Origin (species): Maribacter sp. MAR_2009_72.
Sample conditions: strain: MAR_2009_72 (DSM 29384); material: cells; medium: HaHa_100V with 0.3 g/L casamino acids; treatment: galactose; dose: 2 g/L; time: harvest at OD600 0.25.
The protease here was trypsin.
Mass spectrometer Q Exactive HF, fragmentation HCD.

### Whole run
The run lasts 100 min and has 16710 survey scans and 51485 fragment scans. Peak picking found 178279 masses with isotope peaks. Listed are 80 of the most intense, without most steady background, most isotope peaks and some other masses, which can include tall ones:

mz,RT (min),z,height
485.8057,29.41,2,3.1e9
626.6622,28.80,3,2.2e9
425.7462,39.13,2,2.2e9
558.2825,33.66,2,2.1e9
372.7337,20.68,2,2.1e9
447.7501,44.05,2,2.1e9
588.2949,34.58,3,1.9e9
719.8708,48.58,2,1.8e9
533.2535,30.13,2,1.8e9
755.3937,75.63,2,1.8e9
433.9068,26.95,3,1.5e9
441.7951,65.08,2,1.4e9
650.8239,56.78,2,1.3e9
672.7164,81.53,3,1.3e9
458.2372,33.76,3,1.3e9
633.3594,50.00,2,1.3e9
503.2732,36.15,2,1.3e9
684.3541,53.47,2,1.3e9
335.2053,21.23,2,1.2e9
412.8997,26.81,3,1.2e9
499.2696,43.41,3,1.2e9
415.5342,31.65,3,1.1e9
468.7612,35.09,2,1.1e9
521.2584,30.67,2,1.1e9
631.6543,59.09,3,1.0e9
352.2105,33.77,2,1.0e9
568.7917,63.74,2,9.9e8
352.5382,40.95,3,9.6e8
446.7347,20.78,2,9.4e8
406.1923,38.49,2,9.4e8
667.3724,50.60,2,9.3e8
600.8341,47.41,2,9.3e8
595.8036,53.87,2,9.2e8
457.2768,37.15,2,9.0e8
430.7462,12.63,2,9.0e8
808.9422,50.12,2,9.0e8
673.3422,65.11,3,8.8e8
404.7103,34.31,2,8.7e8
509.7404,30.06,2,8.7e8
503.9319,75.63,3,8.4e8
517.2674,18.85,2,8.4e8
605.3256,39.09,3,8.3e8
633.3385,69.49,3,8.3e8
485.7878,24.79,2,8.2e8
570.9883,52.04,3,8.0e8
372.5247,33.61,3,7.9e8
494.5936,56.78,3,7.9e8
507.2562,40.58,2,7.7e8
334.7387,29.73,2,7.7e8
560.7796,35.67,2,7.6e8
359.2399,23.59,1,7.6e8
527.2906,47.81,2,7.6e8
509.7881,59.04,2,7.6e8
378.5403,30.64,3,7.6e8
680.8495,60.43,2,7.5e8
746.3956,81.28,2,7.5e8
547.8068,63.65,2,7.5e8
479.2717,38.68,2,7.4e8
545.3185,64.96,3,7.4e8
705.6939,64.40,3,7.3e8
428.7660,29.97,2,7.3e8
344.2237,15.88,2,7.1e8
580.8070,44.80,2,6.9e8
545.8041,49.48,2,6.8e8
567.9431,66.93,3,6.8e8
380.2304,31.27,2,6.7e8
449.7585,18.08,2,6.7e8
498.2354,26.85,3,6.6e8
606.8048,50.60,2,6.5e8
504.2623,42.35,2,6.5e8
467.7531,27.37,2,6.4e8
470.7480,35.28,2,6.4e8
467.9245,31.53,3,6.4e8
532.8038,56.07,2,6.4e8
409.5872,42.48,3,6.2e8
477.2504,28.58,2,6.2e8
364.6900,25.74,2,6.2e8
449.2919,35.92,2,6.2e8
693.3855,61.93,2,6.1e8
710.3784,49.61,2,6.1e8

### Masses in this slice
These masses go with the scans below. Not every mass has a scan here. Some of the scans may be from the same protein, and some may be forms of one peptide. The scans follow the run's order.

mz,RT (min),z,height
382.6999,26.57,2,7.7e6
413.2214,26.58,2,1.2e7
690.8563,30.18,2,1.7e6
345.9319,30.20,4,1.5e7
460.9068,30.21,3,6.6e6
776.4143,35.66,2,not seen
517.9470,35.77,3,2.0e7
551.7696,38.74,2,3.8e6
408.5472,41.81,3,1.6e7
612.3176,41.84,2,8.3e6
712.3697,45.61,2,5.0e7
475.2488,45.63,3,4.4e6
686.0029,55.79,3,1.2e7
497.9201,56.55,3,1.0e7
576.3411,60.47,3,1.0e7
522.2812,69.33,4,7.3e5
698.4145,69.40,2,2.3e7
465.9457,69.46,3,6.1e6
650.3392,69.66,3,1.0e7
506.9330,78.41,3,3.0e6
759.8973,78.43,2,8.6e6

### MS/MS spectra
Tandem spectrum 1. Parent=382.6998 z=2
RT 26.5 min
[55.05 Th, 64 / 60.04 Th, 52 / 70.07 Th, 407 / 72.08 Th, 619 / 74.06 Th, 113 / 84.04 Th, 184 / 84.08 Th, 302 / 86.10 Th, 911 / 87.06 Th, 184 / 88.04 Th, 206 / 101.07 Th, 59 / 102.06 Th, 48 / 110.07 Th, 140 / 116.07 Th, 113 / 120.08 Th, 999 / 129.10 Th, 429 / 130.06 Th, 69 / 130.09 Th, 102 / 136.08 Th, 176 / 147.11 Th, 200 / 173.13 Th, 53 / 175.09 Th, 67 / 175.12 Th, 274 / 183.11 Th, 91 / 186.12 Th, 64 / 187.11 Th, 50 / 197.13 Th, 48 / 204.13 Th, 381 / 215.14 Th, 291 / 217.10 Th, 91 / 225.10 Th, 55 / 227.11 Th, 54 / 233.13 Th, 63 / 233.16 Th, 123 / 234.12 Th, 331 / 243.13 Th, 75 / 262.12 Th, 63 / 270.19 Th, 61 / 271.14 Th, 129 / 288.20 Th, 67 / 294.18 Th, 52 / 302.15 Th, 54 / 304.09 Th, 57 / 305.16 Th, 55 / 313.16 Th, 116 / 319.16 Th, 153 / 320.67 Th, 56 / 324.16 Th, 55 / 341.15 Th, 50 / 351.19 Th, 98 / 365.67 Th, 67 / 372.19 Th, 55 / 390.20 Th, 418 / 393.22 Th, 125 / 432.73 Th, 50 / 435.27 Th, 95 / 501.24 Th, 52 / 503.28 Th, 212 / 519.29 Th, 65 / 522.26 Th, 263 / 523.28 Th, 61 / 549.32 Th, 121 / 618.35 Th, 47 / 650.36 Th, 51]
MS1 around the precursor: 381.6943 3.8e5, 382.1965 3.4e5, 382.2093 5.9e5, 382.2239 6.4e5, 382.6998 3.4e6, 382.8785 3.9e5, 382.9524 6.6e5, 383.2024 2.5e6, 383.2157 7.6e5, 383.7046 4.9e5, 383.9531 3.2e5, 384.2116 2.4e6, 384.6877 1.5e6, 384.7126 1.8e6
Assignments: 147.11 [y(1)]; 204.13 [y(2)]; 319.16 [y(3)]; 390.20 [y(4)]; 503.28 [y(5)]; 262.12 [b(2)]; 129.10 [y(1)-18]; 130.09 [y(1)-17]; 186.12 [y(2)-18]; 187.11 [y(2)-17]; 372.19 [y(4)-18]; 87.06 [a(1)]; 234.12 [a(2)]; 84.08 [imm. K-17]; 86.10 [imm. L/I]; 88.04 [imm. D]; 120.08 [imm. F]
Peptide call: NFIADGK
Posterior probability: 99%
Could also be: none in contention

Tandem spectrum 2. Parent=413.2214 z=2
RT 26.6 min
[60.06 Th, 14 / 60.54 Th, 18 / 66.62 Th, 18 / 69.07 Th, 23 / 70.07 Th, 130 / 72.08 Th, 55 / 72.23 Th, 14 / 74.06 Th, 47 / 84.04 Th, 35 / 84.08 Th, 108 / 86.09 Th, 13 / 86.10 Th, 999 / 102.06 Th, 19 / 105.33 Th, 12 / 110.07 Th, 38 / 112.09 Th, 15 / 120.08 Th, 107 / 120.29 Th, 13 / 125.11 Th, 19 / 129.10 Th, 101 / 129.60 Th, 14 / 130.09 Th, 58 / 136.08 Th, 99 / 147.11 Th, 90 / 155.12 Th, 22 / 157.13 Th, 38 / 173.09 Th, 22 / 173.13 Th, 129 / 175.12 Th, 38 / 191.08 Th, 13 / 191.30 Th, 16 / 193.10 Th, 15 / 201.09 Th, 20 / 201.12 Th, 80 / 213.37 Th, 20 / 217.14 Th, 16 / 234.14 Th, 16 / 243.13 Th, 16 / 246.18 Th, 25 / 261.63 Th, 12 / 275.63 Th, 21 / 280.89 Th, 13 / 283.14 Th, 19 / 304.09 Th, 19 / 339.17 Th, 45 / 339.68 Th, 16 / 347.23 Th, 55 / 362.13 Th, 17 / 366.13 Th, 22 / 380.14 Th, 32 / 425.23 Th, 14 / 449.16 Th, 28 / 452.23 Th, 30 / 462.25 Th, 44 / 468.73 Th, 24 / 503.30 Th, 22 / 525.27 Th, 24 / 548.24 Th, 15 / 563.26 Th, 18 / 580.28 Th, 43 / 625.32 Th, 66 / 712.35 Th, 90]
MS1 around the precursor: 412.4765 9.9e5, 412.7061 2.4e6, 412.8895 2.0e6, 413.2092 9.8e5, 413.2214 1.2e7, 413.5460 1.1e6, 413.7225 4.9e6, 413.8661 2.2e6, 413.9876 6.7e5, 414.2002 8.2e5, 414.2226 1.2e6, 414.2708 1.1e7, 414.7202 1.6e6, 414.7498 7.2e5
Assignments: 147.11 [y(1)]; 246.18 [y(2)]; 347.23 [y(3)]; 462.25 [y(4)]; 625.32 [y(5)]; 712.35 [y(6)]; 201.12 [b(2)]; 129.10 [y(1)-18]; 130.09 [y(1)-17]; 173.13 [a(2)]; 362.13 [int YDT-18]; 366.13 [int SYD]; 380.14 [int YDT]; 72.08 [imm. V]; 74.06 [imm. T]; 84.08 [imm. K-17]; 86.10 [imm. L/I]; 136.08 [imm. Y]
Peptide call: LSYDTVK
Posterior probability: 99%
Could also be: none in contention

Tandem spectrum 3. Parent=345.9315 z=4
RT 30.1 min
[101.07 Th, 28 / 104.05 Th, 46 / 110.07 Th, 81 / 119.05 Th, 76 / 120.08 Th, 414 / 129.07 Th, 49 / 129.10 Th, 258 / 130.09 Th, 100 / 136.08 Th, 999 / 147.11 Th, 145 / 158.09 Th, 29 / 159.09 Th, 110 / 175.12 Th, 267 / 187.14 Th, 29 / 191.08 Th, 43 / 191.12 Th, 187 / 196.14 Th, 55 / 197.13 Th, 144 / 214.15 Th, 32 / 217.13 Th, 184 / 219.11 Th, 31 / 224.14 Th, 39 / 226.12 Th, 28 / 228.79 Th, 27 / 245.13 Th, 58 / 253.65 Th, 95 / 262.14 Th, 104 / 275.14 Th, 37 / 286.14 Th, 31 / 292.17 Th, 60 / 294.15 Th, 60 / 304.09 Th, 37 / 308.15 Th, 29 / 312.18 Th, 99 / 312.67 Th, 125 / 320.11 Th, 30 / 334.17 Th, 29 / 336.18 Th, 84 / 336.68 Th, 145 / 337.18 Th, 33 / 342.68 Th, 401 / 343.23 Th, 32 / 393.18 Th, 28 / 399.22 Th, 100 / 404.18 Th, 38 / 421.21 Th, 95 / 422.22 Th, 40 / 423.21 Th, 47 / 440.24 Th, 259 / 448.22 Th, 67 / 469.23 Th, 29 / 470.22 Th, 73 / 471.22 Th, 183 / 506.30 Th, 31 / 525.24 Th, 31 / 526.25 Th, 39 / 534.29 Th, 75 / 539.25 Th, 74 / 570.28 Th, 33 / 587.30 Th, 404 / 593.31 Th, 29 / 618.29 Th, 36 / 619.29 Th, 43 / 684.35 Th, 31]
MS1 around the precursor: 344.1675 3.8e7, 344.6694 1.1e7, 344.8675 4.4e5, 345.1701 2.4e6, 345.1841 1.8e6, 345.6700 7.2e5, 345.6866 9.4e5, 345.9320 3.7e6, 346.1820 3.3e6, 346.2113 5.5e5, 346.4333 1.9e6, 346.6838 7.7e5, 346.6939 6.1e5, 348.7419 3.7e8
Assignments: 175.12 [y(1)]; 312.18 [y(2)]; 440.24 [y(3)]; 587.30 [y(4)]; 294.15 [y(4)^2]; 684.35 [y(5)]; 342.68 [y(5)^2]; 228.79 [y(5)^3]; 292.17 [b(2)]; 421.21 [b(3)]; 534.29 [b(4)]; 158.09 [y(1)-17]; 423.21 [y(3)-17]; 570.28 [y(4)-17]; 334.17 [y(5)-17^2]; 275.14 [b(2)-17]; 404.18 [b(3)-17]; 506.30 [a(4)]; 217.13 [int PF-28]; 245.13 [int PF]; 101.07 [imm. Q]; 110.07 [imm. H]; 120.08 [imm. F]; 136.08 [imm. Y]
Peptide call: YKEIYPFQHR
Posterior probability: 99%
Could also be: none in contention

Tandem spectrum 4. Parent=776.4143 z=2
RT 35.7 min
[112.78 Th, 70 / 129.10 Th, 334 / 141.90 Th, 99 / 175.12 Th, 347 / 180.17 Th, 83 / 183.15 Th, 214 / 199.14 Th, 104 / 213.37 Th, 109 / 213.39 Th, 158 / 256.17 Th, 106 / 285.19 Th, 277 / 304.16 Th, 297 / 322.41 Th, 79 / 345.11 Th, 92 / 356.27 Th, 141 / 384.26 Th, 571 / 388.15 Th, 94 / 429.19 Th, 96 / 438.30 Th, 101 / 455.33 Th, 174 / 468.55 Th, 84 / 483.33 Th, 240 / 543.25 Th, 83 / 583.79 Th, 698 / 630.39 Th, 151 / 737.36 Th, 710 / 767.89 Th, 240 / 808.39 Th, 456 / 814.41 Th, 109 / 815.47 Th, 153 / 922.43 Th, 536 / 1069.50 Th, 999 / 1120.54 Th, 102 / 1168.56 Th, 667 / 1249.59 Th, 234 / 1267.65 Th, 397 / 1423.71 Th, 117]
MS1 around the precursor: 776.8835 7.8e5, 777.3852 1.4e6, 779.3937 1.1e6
Assignments: 175.12 [y(1)]; 737.36 [y(6)]; 808.39 [y(7)]; 922.43 [y(8)]; 1069.50 [y(9)]; 1168.56 [y(10)]; 1267.65 [y(11)]; 1423.71 [y(13)]; 285.19 [b(3)]; 384.26 [b(4)]; 483.33 [b(5)]; 630.39 [b(6)]; 815.47 [b(8)]; 356.27 [a(4)]; 455.33 [a(5)]; 199.14 [int VV]; 256.17 [int GVV]
Peptide call: KGVVVFNAPYSNTR
Posterior probability: 99%
Could also be: none in contention

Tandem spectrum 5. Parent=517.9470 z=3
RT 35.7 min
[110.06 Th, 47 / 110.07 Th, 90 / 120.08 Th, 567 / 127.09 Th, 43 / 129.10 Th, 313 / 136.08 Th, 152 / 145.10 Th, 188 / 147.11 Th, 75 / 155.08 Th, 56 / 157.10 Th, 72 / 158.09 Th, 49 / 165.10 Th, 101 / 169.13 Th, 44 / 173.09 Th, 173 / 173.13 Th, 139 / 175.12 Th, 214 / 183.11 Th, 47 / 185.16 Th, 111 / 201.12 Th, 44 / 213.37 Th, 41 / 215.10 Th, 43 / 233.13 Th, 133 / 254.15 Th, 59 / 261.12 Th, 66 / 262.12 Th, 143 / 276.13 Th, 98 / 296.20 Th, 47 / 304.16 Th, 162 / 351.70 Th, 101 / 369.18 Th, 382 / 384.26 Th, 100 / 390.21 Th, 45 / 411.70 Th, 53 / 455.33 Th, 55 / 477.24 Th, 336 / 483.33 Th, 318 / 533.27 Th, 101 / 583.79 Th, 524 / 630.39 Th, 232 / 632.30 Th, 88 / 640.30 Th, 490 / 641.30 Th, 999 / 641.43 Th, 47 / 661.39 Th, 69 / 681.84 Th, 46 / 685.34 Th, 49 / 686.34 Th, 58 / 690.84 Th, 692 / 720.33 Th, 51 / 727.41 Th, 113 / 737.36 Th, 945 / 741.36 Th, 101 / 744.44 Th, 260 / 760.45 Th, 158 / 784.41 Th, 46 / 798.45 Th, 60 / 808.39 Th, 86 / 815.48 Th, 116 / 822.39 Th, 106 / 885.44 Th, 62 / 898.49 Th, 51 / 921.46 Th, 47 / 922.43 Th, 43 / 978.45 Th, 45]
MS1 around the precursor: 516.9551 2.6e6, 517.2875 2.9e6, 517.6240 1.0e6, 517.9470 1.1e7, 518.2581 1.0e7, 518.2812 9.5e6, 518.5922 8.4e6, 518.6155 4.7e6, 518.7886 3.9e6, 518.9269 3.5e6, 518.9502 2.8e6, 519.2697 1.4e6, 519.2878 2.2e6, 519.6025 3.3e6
The same neutral mass as scan 4, in a different charge state and at about the same time. The peaks in common include that scan's b(4), b(5), b(6), y(1), y(6), y(7) and y(8).
Assignments: 175.12 [y(1)]; 390.21 [y(3)]; 477.24 [y(4)]; 640.30 [y(5)]; 737.36 [y(6)]; 369.18 [y(6)^2]; 808.39 [y(7)]; 922.43 [y(8)]; 384.26 [b(4)]; 483.33 [b(5)]; 630.39 [b(6)]; 744.44 [b(7)]; 158.09 [y(1)-17]; 720.33 [y(6)-17]; 727.41 [b(7)-17]; 798.45 [b(8)-17]; 455.33 [a(5)]; 129.10 [int GV-28]; 157.10 [int GV]; 233.13 [int PY-28]; 261.12 [int PY]; 262.12 [int FN]; 120.08 [imm. F]; 136.08 [imm. Y]
Peptide call: KGVVVFNAPYSNTR
Posterior probability: 99%
Could also be: none in contention

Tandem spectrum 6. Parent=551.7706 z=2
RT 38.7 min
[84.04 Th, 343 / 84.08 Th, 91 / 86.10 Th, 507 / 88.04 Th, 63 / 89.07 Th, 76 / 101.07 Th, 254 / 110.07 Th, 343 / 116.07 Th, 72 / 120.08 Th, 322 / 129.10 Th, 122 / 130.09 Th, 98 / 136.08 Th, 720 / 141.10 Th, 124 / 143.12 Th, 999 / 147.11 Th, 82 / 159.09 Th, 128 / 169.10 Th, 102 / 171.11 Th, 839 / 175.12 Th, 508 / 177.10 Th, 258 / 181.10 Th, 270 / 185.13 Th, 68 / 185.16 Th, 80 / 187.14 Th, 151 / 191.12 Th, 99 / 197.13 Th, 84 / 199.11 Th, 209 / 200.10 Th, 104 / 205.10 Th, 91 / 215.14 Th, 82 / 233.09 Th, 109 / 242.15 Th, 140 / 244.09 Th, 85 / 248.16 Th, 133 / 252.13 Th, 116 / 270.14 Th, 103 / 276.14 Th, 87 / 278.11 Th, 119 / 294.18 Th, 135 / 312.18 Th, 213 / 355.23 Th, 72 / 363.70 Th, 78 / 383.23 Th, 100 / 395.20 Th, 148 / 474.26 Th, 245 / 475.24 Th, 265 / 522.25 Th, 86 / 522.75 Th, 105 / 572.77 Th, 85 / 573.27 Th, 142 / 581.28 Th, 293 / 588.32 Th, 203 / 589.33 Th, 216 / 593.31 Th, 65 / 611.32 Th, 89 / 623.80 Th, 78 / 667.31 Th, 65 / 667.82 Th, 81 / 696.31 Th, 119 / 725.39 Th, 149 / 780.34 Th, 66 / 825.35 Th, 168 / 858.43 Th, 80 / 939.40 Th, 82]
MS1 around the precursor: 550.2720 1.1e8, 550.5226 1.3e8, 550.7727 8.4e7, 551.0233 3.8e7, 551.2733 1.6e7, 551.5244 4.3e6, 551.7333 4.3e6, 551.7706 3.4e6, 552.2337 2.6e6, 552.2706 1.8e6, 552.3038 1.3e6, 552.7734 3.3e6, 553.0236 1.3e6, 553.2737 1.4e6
Assignments: 147.11 [y(1)]; 248.16 [y(2)]; 474.26 [y(4)]; 611.32 [y(5)]; 205.10 [b(2)]; 129.10 [y(1)-18]; 130.09 [y(1)-17]; 593.31 [y(5)-18]; 177.10 [a(2)]; 84.04 [imm. E-18]; 84.08 [imm. K-17]; 110.07 [imm. H]; 120.08 [imm. F]; 159.09 [imm. W]
Peptide call: GFTWHPETK
Posterior probability: 80%
Could also be: something else (prob. 20%)

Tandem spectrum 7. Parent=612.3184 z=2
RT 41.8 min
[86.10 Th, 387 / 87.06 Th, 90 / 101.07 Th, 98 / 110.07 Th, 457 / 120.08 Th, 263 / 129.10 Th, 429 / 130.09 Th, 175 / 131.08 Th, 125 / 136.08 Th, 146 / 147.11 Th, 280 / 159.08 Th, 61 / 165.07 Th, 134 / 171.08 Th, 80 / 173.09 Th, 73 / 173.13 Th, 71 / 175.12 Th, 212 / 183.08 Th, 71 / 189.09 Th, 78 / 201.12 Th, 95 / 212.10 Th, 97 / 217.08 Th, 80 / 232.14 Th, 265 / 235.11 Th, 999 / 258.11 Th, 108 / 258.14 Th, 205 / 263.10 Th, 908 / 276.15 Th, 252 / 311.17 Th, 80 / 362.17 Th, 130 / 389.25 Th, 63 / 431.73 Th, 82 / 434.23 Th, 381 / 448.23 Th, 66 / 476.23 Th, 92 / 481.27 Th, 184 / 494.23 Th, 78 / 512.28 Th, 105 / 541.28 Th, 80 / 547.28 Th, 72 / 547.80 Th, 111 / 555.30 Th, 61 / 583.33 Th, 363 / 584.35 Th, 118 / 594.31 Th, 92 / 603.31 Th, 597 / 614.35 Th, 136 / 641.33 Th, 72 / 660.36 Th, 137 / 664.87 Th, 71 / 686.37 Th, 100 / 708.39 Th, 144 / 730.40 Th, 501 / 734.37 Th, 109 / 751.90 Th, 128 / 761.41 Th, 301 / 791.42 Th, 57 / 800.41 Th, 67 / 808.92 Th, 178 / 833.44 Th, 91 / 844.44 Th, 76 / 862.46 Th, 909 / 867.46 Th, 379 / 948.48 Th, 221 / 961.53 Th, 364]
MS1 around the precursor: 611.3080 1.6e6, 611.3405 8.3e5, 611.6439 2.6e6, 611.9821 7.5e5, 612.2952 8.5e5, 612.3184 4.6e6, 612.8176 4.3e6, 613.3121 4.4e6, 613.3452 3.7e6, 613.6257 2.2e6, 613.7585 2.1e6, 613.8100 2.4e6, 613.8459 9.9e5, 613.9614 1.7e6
Assignments: 147.11 [y(1)]; 276.15 [y(2)]; 547.28 [y(4)]; 660.36 [y(5)]; 761.41 [y(6)]; 862.46 [y(7)]; 431.73 [y(7)^2]; 961.53 [y(8)]; 481.27 [y(8)^2]; 263.10 [b(2)]; 362.17 [b(3)]; 833.44 [b(7)]; 948.48 [b(8)]; 129.10 [y(1)-18]; 130.09 [y(1)-17]; 258.14 [y(2)-18]; 844.44 [y(7)-18]; 235.11 [a(2)]; 603.31 [precursor-18^2]; 173.13 [int VT-28]; 201.12 [int VT]; 86.10 [imm. L/I]; 120.08 [imm. F]
Peptide call: DFVTTIRDEK
Posterior probability: 99%
Could also be: none in contention

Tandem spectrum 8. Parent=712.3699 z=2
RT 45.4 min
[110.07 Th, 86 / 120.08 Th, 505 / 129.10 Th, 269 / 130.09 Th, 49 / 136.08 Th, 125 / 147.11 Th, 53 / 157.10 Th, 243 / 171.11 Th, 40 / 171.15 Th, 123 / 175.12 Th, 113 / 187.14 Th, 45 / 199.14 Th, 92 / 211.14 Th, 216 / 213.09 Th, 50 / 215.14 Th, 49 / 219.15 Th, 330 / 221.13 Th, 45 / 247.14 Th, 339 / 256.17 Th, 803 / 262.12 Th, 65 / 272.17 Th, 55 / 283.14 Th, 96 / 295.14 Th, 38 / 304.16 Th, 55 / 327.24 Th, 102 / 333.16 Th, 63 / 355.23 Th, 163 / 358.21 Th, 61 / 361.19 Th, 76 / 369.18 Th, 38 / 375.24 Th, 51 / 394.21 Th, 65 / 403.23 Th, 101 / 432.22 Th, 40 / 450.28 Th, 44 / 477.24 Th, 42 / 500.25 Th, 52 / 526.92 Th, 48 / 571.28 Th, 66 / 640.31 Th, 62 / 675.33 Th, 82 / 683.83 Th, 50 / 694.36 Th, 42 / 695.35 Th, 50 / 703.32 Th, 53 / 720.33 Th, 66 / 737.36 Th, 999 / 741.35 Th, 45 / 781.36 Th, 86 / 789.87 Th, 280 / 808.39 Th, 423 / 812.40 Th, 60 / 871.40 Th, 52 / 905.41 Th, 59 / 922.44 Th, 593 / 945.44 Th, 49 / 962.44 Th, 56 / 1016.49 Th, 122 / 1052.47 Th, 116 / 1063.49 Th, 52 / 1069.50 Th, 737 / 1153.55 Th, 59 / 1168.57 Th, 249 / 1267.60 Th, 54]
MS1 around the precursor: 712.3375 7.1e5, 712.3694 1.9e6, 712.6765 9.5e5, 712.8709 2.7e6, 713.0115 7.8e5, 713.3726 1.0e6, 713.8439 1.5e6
Compared with scan 4, the neutral mass is about 128.09 Da lighter. Recurring here: that scan's y(1), y(6), y(7), y(8), y(9) and y(10). Shifted by that mass: that scan's b(3) to 157.10 (b(2) here), b(4) to 256.17 (b(3) here), b(5) to 355.23 (b(4) here).
Assignments: 175.12 [y(1)]; 477.24 [y(4)]; 640.31 [y(5)]; 737.36 [y(6)]; 369.18 [y(6)^2]; 808.39 [y(7)]; 922.44 [y(8)]; 1069.50 [y(9)]; 1168.57 [y(10)]; 157.10 [b(2)]; 256.17 [b(3)]; 355.23 [b(4)]; 720.33 [y(6)-17]; 905.41 [y(8)-17]; 1052.47 [y(9)-17]; 129.10 [a(2)]; 327.24 [a(4)]; 171.15 [int VV-28]; 199.14 [int VV]; 219.15 [int VF-28]; 247.14 [int VF]; 262.12 [int FN]; 333.16 [int FNA]; 432.22 [int VFNA]; 120.08 [imm. F]; 136.08 [imm. Y]
Peptide call: GVVVFNAPYSNTR
Posterior probability: 99%
Could also be: none in contention

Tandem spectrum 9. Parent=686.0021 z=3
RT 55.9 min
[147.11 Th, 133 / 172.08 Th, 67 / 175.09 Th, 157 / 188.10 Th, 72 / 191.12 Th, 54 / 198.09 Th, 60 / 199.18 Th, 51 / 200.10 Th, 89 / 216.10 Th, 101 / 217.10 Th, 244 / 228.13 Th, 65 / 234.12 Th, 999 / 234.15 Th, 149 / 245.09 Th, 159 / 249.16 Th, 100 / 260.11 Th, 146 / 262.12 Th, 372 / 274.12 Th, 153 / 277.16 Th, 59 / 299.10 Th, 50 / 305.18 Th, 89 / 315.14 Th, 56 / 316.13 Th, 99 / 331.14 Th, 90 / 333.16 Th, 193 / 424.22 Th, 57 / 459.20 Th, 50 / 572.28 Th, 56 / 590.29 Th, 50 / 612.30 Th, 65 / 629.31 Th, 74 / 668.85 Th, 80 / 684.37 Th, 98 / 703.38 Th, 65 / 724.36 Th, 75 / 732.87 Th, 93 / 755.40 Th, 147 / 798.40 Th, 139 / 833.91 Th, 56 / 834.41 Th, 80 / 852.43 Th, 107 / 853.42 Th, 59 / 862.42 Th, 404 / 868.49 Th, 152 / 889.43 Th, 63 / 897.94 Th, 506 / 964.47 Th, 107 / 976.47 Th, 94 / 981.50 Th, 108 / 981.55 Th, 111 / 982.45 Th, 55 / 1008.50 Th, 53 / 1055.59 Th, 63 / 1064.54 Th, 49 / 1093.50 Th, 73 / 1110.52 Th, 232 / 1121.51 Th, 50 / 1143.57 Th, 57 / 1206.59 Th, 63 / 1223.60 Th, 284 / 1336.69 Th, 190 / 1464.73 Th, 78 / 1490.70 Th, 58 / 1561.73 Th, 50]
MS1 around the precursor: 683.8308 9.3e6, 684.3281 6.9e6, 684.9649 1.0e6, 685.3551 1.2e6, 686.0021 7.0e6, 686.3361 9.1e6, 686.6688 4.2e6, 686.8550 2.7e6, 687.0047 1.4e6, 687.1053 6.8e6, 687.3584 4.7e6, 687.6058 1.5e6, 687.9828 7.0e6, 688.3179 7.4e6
Assignments: 147.11 [y(1)]; 234.15 [y(2)]; 305.18 [y(3)]; 852.43 [y(7)]; 1110.52 [y(9)]; 1223.60 [y(10)]; 612.30 [y(10)^2]; 1336.69 [y(11)]; 668.85 [y(11)^2]; 1464.73 [y(12)]; 732.87 [y(12)^2]; 798.40 [y(13)^2]; 833.91 [y(14)^2]; 862.42 [y(15)^2]; 897.94 [y(16)^2]; 262.12 [b(2)]; 333.16 [b(3)]; 834.41 [y(7)-18]; 1093.50 [y(9)-17]; 1206.59 [y(10)-17]; 724.36 [y(12)-17^2]; 853.42 [y(15)-18^2]; 889.43 [y(16)-17^2]; 245.09 [b(2)-17]; 316.13 [b(3)-17]; 234.12 [a(2)]; 200.10 [int AGA]; 260.11 [int MQ]; 331.14 [int AMQ]
Peptide call: NFAGAMQLLE[Methyl]DNRNYASK
Posterior probability: 75%
Could also be: NFAGAMQLLED[Methyl]NRNYASK (prob. 15%)
The site of the modification is ambiguous.

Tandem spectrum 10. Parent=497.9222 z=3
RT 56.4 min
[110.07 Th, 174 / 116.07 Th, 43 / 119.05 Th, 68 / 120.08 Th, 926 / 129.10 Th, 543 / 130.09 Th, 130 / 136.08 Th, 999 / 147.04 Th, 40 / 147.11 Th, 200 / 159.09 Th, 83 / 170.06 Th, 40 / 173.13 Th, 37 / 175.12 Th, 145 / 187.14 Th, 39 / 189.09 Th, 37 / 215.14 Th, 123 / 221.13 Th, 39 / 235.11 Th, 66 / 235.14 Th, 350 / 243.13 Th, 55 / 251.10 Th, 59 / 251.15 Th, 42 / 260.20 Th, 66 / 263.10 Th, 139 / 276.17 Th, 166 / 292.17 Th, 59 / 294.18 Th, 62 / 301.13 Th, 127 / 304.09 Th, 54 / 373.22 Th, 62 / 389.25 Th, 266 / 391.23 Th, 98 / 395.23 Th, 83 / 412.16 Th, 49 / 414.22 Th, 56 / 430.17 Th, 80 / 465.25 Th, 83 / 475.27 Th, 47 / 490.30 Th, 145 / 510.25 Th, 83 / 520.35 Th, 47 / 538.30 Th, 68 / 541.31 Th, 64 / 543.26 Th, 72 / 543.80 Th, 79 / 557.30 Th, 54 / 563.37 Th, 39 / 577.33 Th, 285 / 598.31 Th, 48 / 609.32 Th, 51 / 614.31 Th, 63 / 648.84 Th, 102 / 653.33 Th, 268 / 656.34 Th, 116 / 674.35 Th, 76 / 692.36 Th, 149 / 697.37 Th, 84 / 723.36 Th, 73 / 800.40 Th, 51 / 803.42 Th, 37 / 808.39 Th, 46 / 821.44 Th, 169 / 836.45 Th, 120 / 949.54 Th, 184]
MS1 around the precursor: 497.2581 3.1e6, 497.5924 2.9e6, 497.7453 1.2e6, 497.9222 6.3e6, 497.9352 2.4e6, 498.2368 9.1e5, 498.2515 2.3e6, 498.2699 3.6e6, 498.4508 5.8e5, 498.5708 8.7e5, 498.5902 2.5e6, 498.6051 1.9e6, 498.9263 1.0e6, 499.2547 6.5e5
Assignments: 175.12 [y(1)]; 276.17 [y(2)]; 389.25 [y(3)]; 490.30 [y(4)]; 577.33 [y(5)]; 692.36 [y(6)]; 292.17 [b(2)]; 391.23 [b(3)]; 538.30 [b(4)]; 653.33 [b(5)]; 800.40 [b(6)]; 674.35 [y(6)-18]; 373.22 [b(3)-18]; 543.26 [b(9)-18^2]; 187.14 [int TL-28]; 189.09 [int ST]; 215.14 [int TL]; 235.11 [int FD-28]; 263.10 [int FD]; 120.08 [imm. F]; 136.08 [imm. Y]
Peptide call: KYVFDFDSTLTR
Posterior probability: 99%
Could also be: none in contention

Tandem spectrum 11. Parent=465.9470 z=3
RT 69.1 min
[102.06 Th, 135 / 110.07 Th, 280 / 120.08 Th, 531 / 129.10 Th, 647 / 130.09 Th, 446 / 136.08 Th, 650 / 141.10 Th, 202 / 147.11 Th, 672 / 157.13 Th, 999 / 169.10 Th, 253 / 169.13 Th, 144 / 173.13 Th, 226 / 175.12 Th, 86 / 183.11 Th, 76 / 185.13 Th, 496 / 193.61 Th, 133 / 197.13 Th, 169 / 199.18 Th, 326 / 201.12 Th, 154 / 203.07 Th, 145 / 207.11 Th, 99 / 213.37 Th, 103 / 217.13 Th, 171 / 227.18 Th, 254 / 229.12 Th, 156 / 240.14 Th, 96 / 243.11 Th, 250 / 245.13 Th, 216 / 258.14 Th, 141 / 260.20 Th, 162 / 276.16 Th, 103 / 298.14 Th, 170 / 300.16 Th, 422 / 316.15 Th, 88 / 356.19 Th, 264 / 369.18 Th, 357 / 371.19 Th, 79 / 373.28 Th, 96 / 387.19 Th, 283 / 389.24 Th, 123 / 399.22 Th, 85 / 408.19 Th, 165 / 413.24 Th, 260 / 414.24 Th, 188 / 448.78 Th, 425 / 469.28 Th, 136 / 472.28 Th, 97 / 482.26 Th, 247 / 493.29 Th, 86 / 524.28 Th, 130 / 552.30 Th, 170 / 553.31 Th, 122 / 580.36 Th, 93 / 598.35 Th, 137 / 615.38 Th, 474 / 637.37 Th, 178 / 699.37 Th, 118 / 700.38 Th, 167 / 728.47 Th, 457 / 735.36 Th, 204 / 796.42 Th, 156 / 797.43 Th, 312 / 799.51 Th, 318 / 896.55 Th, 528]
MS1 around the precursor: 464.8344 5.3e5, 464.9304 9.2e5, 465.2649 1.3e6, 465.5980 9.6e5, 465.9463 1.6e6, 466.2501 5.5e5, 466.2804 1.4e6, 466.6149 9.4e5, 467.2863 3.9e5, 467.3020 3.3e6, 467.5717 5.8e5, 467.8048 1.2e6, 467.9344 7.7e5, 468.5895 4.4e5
Assignments: 147.11 [y(1)]; 260.20 [y(2)]; 373.28 [y(3)]; 615.38 [y(5)]; 728.47 [y(6)]; 799.51 [y(7)]; 896.55 [y(8)]; 448.78 [y(8)^2]; 185.13 [b(2)]; 300.16 [b(3)]; 387.19 [b(4)]; 129.10 [y(1)-18]; 130.09 [y(1)-17]; 598.35 [y(5)-17]; 369.18 [b(4)-18]; 482.26 [b(5)-18]; 157.13 [a(2)]; 141.10 [int PA-28]; 169.10 [int PA]; 173.13 [int SI-28]; 183.11 [int SI-18]; 201.12 [int SI]; 203.07 [int DS]; 229.12 [int LD]; 243.11 [int NQ]; 298.14 [int LDS-18]; 316.15 [int LDS]; 356.19 [int LNQ]; 469.28 [int LNQL]; 524.28 [int PALNQ]; 637.37 [int PALNQL]
Peptide call: ALDSIPALNQLIK
Posterior probability: 99%
Could also be: none in contention
Probable co-eluting peptide: LIADIAPFYLEK, 3+, precursor 464.93. Ions: 227.18 [b(2)]; 276.16 [y(2)]; 389.24 [y(3)]; 413.24 [b(4)]; 552.30 [y(4)]; 699.37 [y(5)]; 796.42 [y(6)]

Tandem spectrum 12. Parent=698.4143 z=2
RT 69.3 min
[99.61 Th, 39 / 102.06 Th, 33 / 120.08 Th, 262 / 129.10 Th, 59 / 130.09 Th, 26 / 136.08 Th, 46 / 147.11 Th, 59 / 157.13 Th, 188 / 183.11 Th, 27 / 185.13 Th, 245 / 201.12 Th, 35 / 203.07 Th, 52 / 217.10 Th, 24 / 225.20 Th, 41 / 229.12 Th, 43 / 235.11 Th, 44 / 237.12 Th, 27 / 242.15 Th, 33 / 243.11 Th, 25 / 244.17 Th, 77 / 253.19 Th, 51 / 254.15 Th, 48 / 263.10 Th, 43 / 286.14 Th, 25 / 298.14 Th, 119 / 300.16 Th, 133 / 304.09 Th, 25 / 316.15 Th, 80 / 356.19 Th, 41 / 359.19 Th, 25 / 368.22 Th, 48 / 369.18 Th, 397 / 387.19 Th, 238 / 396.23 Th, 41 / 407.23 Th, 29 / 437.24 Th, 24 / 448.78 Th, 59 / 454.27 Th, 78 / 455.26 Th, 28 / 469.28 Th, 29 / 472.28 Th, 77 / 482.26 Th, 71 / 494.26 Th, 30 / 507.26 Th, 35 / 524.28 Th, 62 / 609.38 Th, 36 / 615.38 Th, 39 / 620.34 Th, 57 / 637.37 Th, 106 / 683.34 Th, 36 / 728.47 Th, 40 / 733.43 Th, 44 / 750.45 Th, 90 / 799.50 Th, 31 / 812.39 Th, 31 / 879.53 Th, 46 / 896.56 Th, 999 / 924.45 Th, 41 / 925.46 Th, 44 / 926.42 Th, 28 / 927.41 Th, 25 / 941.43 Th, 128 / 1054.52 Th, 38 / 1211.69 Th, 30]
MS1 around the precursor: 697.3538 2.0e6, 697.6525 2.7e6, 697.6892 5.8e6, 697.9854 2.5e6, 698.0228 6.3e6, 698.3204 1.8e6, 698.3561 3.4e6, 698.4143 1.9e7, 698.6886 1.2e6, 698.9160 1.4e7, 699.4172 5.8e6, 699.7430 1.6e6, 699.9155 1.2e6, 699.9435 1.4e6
Same neutral mass as scan 11, in a different charge state and at about the same time. Recurring here: that scan's b(3), b(4), y(1), y(5), y(6), y(7), y(8) and y(8)^2.
Assignments: 147.11 [y(1)]; 615.38 [y(5)]; 728.47 [y(6)]; 799.50 [y(7)]; 896.56 [y(8)]; 448.78 [y(8)^2]; 1211.69 [y(11)]; 185.13 [b(2)]; 300.16 [b(3)]; 387.19 [b(4)]; 129.10 [y(1)-18]; 130.09 [y(1)-17]; 879.53 [y(8)-17]; 369.18 [b(4)-18]; 482.26 [b(5)-18]; 157.13 [a(2)]; 359.19 [a(4)]; 183.11 [int SI-18]; 201.12 [int SI]; 203.07 [int DS]; 229.12 [int LD]; 242.15 [int QL]; 243.11 [int NQ]; 298.14 [int LDS-18]; 316.15 [int LDS]; 356.19 [int LNQ]; 396.23 [int PALN]; 469.28 [int LNQL]; 524.28 [int PALNQ]; 637.37 [int PALNQL]
Peptide call: ALDSIPALNQLIK
Posterior probability: 99%
Could also be: none in contention

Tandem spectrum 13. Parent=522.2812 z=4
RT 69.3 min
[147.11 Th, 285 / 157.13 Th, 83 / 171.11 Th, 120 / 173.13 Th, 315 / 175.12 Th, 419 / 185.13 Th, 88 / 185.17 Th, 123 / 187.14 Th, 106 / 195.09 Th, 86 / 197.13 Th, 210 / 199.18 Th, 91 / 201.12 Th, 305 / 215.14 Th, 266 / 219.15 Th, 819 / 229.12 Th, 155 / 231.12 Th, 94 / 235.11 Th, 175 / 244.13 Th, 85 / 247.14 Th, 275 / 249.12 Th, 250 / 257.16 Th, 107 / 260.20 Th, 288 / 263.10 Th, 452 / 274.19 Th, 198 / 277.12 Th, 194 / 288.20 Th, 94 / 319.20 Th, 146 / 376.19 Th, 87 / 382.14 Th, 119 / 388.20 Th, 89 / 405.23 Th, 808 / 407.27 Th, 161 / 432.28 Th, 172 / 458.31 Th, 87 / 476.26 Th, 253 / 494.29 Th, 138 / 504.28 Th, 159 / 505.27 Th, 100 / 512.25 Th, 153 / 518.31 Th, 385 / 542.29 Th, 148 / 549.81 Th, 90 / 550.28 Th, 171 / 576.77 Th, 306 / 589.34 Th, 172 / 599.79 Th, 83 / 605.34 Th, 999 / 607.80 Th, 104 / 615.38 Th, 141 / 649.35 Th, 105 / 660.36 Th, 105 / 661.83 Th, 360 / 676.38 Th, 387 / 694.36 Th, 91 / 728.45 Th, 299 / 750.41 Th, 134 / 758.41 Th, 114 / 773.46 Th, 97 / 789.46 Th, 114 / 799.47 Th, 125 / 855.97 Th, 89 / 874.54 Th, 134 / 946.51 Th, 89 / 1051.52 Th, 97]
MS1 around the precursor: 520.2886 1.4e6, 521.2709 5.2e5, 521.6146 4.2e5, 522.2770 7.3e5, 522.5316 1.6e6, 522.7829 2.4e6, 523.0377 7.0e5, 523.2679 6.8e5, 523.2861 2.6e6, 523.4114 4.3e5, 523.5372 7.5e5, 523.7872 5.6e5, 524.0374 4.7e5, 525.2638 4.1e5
Assignments: 175.12 [y(1)]; 274.19 [y(2)]; 405.23 [y(3)]; 518.31 [y(4)]; 605.34 [y(5)]; 676.38 [y(6)]; 789.46 [y(7)]; 855.97 [y(15)^2]; 247.14 [b(2)]; 376.19 [b(3)]; 257.16 [y(2)-17]; 388.20 [y(3)-17]; 1051.52 [b(9)-18]; 219.15 [a(2)]
Peptide call: VFQ[Deamidated]ADIHKEIDLASLMVR
Posterior probability: 95%
Could also be: none in contention

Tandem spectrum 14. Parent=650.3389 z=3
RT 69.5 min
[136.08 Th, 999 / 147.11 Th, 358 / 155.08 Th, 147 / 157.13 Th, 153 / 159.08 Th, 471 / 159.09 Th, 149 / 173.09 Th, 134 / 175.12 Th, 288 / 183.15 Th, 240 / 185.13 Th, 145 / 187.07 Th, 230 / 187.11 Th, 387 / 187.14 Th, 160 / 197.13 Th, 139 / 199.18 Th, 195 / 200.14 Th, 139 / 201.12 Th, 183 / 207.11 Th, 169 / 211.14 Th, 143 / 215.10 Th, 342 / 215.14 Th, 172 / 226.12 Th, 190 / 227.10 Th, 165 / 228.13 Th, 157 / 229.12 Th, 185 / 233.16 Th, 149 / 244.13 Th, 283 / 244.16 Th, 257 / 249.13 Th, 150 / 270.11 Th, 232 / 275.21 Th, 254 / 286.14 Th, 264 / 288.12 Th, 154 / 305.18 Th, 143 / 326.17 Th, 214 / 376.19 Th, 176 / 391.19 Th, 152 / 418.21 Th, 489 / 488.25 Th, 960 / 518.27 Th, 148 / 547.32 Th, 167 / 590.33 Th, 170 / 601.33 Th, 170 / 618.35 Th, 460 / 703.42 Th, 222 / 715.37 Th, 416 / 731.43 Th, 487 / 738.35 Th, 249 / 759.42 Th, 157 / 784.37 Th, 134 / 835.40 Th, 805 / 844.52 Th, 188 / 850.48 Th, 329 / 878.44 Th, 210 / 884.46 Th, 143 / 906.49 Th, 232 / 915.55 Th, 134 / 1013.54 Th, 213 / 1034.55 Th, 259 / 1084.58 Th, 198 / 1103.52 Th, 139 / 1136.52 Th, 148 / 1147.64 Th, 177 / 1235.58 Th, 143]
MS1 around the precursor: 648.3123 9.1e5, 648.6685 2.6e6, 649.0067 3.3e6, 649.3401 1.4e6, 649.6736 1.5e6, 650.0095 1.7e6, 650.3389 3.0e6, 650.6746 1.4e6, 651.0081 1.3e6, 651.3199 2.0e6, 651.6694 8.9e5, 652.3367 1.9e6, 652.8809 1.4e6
Assignments: 175.12 [y(1)]; 391.19 [y(3)]; 488.25 [y(4)]; 601.33 [y(5)]; 878.44 [y(7)]; 715.37 [b(6)]; 249.13 [a(2)]; 326.17 [int IDP]; 376.19 [int FID]; 136.08 [imm. Y]
Peptide call: EFIDPIVKEYNIPSER
Posterior probability: 90%
Could also be: none in contention

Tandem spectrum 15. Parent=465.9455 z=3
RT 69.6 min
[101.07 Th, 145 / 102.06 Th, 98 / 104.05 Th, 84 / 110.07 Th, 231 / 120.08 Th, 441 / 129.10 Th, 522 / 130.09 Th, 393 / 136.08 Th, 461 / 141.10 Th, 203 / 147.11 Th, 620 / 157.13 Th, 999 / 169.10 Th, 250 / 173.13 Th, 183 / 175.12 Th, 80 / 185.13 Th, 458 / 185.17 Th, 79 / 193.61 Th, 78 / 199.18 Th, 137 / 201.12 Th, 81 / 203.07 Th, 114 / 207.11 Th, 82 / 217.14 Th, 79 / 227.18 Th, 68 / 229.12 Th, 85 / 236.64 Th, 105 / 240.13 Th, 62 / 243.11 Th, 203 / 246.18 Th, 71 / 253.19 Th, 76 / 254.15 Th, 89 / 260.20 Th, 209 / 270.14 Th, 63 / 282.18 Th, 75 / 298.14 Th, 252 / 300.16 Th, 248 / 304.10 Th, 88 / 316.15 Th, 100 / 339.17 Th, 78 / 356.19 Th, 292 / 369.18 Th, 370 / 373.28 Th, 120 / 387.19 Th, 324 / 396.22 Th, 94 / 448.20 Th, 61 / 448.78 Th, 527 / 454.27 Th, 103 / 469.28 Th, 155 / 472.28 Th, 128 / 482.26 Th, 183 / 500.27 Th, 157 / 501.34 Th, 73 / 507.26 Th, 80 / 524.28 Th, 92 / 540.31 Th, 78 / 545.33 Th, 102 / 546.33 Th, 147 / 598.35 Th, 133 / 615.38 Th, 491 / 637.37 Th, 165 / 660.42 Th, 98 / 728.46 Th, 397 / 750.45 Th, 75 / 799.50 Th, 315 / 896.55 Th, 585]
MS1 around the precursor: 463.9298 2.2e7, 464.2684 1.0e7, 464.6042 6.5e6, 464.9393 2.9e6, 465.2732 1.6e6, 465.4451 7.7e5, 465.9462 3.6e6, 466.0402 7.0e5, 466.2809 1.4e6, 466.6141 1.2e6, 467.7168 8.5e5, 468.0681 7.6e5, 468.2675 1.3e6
Same neutral mass as scan 12, at another charge and at about the same time. Recurring here: scan 12's b(3), b(4), y(1), y(5), y(6), y(7), y(8) and y(8)^2.
Assignments: 147.11 [y(1)]; 260.20 [y(2)]; 373.28 [y(3)]; 501.34 [y(4)]; 615.38 [y(5)]; 728.46 [y(6)]; 799.50 [y(7)]; 896.55 [y(8)]; 448.78 [y(8)^2]; 185.13 [b(2)]; 300.16 [b(3)]; 387.19 [b(4)]; 500.27 [b(5)]; 129.10 [y(1)-18]; 130.09 [y(1)-17]; 369.18 [b(4)-18]; 482.26 [b(5)-18]; 157.13 [a(2)]; 472.28 [a(5)]; 141.10 [int PA-28]; 169.10 [int PA]; 173.13 [int SI-28]; 199.18 [int LI-28]; 201.12 [int SI]; 203.07 [int DS]; 227.18 [int LI]; 229.12 [int LD]; 243.11 [int NQ]; 282.18 [int IPA]; 298.14 [int LDS-18]; 316.15 [int LDS]; 356.19 [int LNQ]; 396.22 [int PALN]; 469.28 [int LNQL]; 524.28 [int PALNQ]; 637.37 [int PALNQL]; 101.07 [imm. Q]
Peptide call: ALDSIPALNQLIK
Posterior probability: 99%
Could also be: none in contention

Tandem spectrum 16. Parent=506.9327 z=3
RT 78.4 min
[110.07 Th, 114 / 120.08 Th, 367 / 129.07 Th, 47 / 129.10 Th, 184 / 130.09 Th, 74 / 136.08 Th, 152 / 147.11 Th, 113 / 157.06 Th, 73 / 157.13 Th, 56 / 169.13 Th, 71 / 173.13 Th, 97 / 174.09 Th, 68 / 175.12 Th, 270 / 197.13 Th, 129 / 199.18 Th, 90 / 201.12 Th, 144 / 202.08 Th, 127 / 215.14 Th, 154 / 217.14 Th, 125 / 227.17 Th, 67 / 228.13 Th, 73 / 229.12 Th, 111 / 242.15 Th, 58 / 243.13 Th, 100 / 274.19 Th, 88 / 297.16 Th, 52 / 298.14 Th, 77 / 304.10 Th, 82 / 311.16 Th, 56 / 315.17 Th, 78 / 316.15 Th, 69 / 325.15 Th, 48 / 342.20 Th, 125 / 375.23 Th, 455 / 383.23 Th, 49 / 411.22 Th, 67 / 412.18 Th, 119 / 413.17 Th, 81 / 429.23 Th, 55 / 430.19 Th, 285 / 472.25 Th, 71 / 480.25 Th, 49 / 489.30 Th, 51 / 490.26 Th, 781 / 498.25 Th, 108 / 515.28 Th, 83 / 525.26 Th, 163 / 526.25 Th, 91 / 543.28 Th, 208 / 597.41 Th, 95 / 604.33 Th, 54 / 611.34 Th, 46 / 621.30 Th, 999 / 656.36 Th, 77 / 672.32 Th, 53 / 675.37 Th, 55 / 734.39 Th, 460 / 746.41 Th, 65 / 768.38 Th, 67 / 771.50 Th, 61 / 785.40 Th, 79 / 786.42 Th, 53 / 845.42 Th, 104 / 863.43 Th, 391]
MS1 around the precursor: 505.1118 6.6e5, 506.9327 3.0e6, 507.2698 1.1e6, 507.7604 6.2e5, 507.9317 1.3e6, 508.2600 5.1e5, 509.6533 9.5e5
Assignments: 175.12 [y(1)]; 274.19 [y(2)]; 375.23 [y(3)]; 490.26 [y(4)]; 621.30 [y(5)]; 311.16 [y(5)^2]; 734.39 [y(6)]; 863.43 [y(7)]; 202.08 [b(2)]; 315.17 [b(3)]; 430.19 [b(4)]; 543.28 [b(5)]; 656.36 [b(6)]; 785.40 [b(7)]; 472.25 [y(4)-18]; 845.42 [y(7)-18]; 480.25 [y(8)-17^2]; 297.16 [b(3)-18]; 298.14 [b(3)-17]; 412.18 [b(4)-18]; 413.17 [b(4)-17]; 525.26 [b(5)-18]; 526.25 [b(5)-17]; 768.38 [b(7)-17]; 174.09 [a(2)]; 515.28 [a(5)]; 173.13 [int SL-28]; 199.18 [int LI-28]; 201.12 [int SL]; 215.14 [int IE-28]; 227.17 [int LI]; 229.12 [int LD]; 243.13 [int IE]; 316.15 [int SLD]; 342.20 [int LDL]; 429.23 [int SLDL]
Peptide call: NSLDLIEIMDTVR
Posterior probability: 99%
Could also be: none in contention

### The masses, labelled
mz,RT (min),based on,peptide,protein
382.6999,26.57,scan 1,NFIADGK,-
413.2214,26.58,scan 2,LSYDTVK,-
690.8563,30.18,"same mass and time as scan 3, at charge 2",YKEIYPFQHR,-
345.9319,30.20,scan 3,YKEIYPFQHR,-
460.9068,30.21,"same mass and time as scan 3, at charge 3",YKEIYPFQHR,-
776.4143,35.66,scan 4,KGVVVFNAPYSNTR,a variant or close relative of D-3-phosphoglycerate dehydrogenase (A0A1H4TA86)
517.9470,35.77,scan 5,KGVVVFNAPYSNTR,a variant or close relative of D-3-phosphoglycerate dehydrogenase (A0A1H4TA86)
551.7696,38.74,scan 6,GFTWHPETK (uncertain),-
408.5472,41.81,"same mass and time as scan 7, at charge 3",DFVTTIRDEK,-
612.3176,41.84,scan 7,DFVTTIRDEK,-
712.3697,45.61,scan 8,GVVVFNAPYSNTR,a variant or close relative of D-3-phosphoglycerate dehydrogenase (A0A1H4TA86)
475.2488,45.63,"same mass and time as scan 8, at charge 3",GVVVFNAPYSNTR,a variant or close relative of D-3-phosphoglycerate dehydrogenase (A0A1H4TA86)
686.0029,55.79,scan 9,NFAGAMQLLE[Methyl]DNRNYASK (site uncertain),-
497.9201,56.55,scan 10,KYVFDFDSTLTR,D-3-phosphoglycerate dehydrogenase (A0A1H4TA86)
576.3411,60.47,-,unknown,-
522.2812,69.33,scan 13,VFQ[Deamidated]ADIHKEIDLASLMVR,-
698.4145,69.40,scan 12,ALDSIPALNQLIK,-
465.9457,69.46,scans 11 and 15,ALDSIPALNQLIK,-
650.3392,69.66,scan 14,EFIDPIVKEYNIPSER,D-3-phosphoglycerate dehydrogenase (A0A1H4TA86)
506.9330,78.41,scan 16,NSLDLIEIMDTVR,-
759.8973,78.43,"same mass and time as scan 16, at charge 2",NSLDLIEIMDTVR,-

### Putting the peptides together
- Scans 4, 5, 8, 10 and 14: 4 peptides of D-3-phosphoglycerate dehydrogenase (SAMN05192540_3401, A0A1H4TA86, Maribacter dokdonensis) or of its close relatives.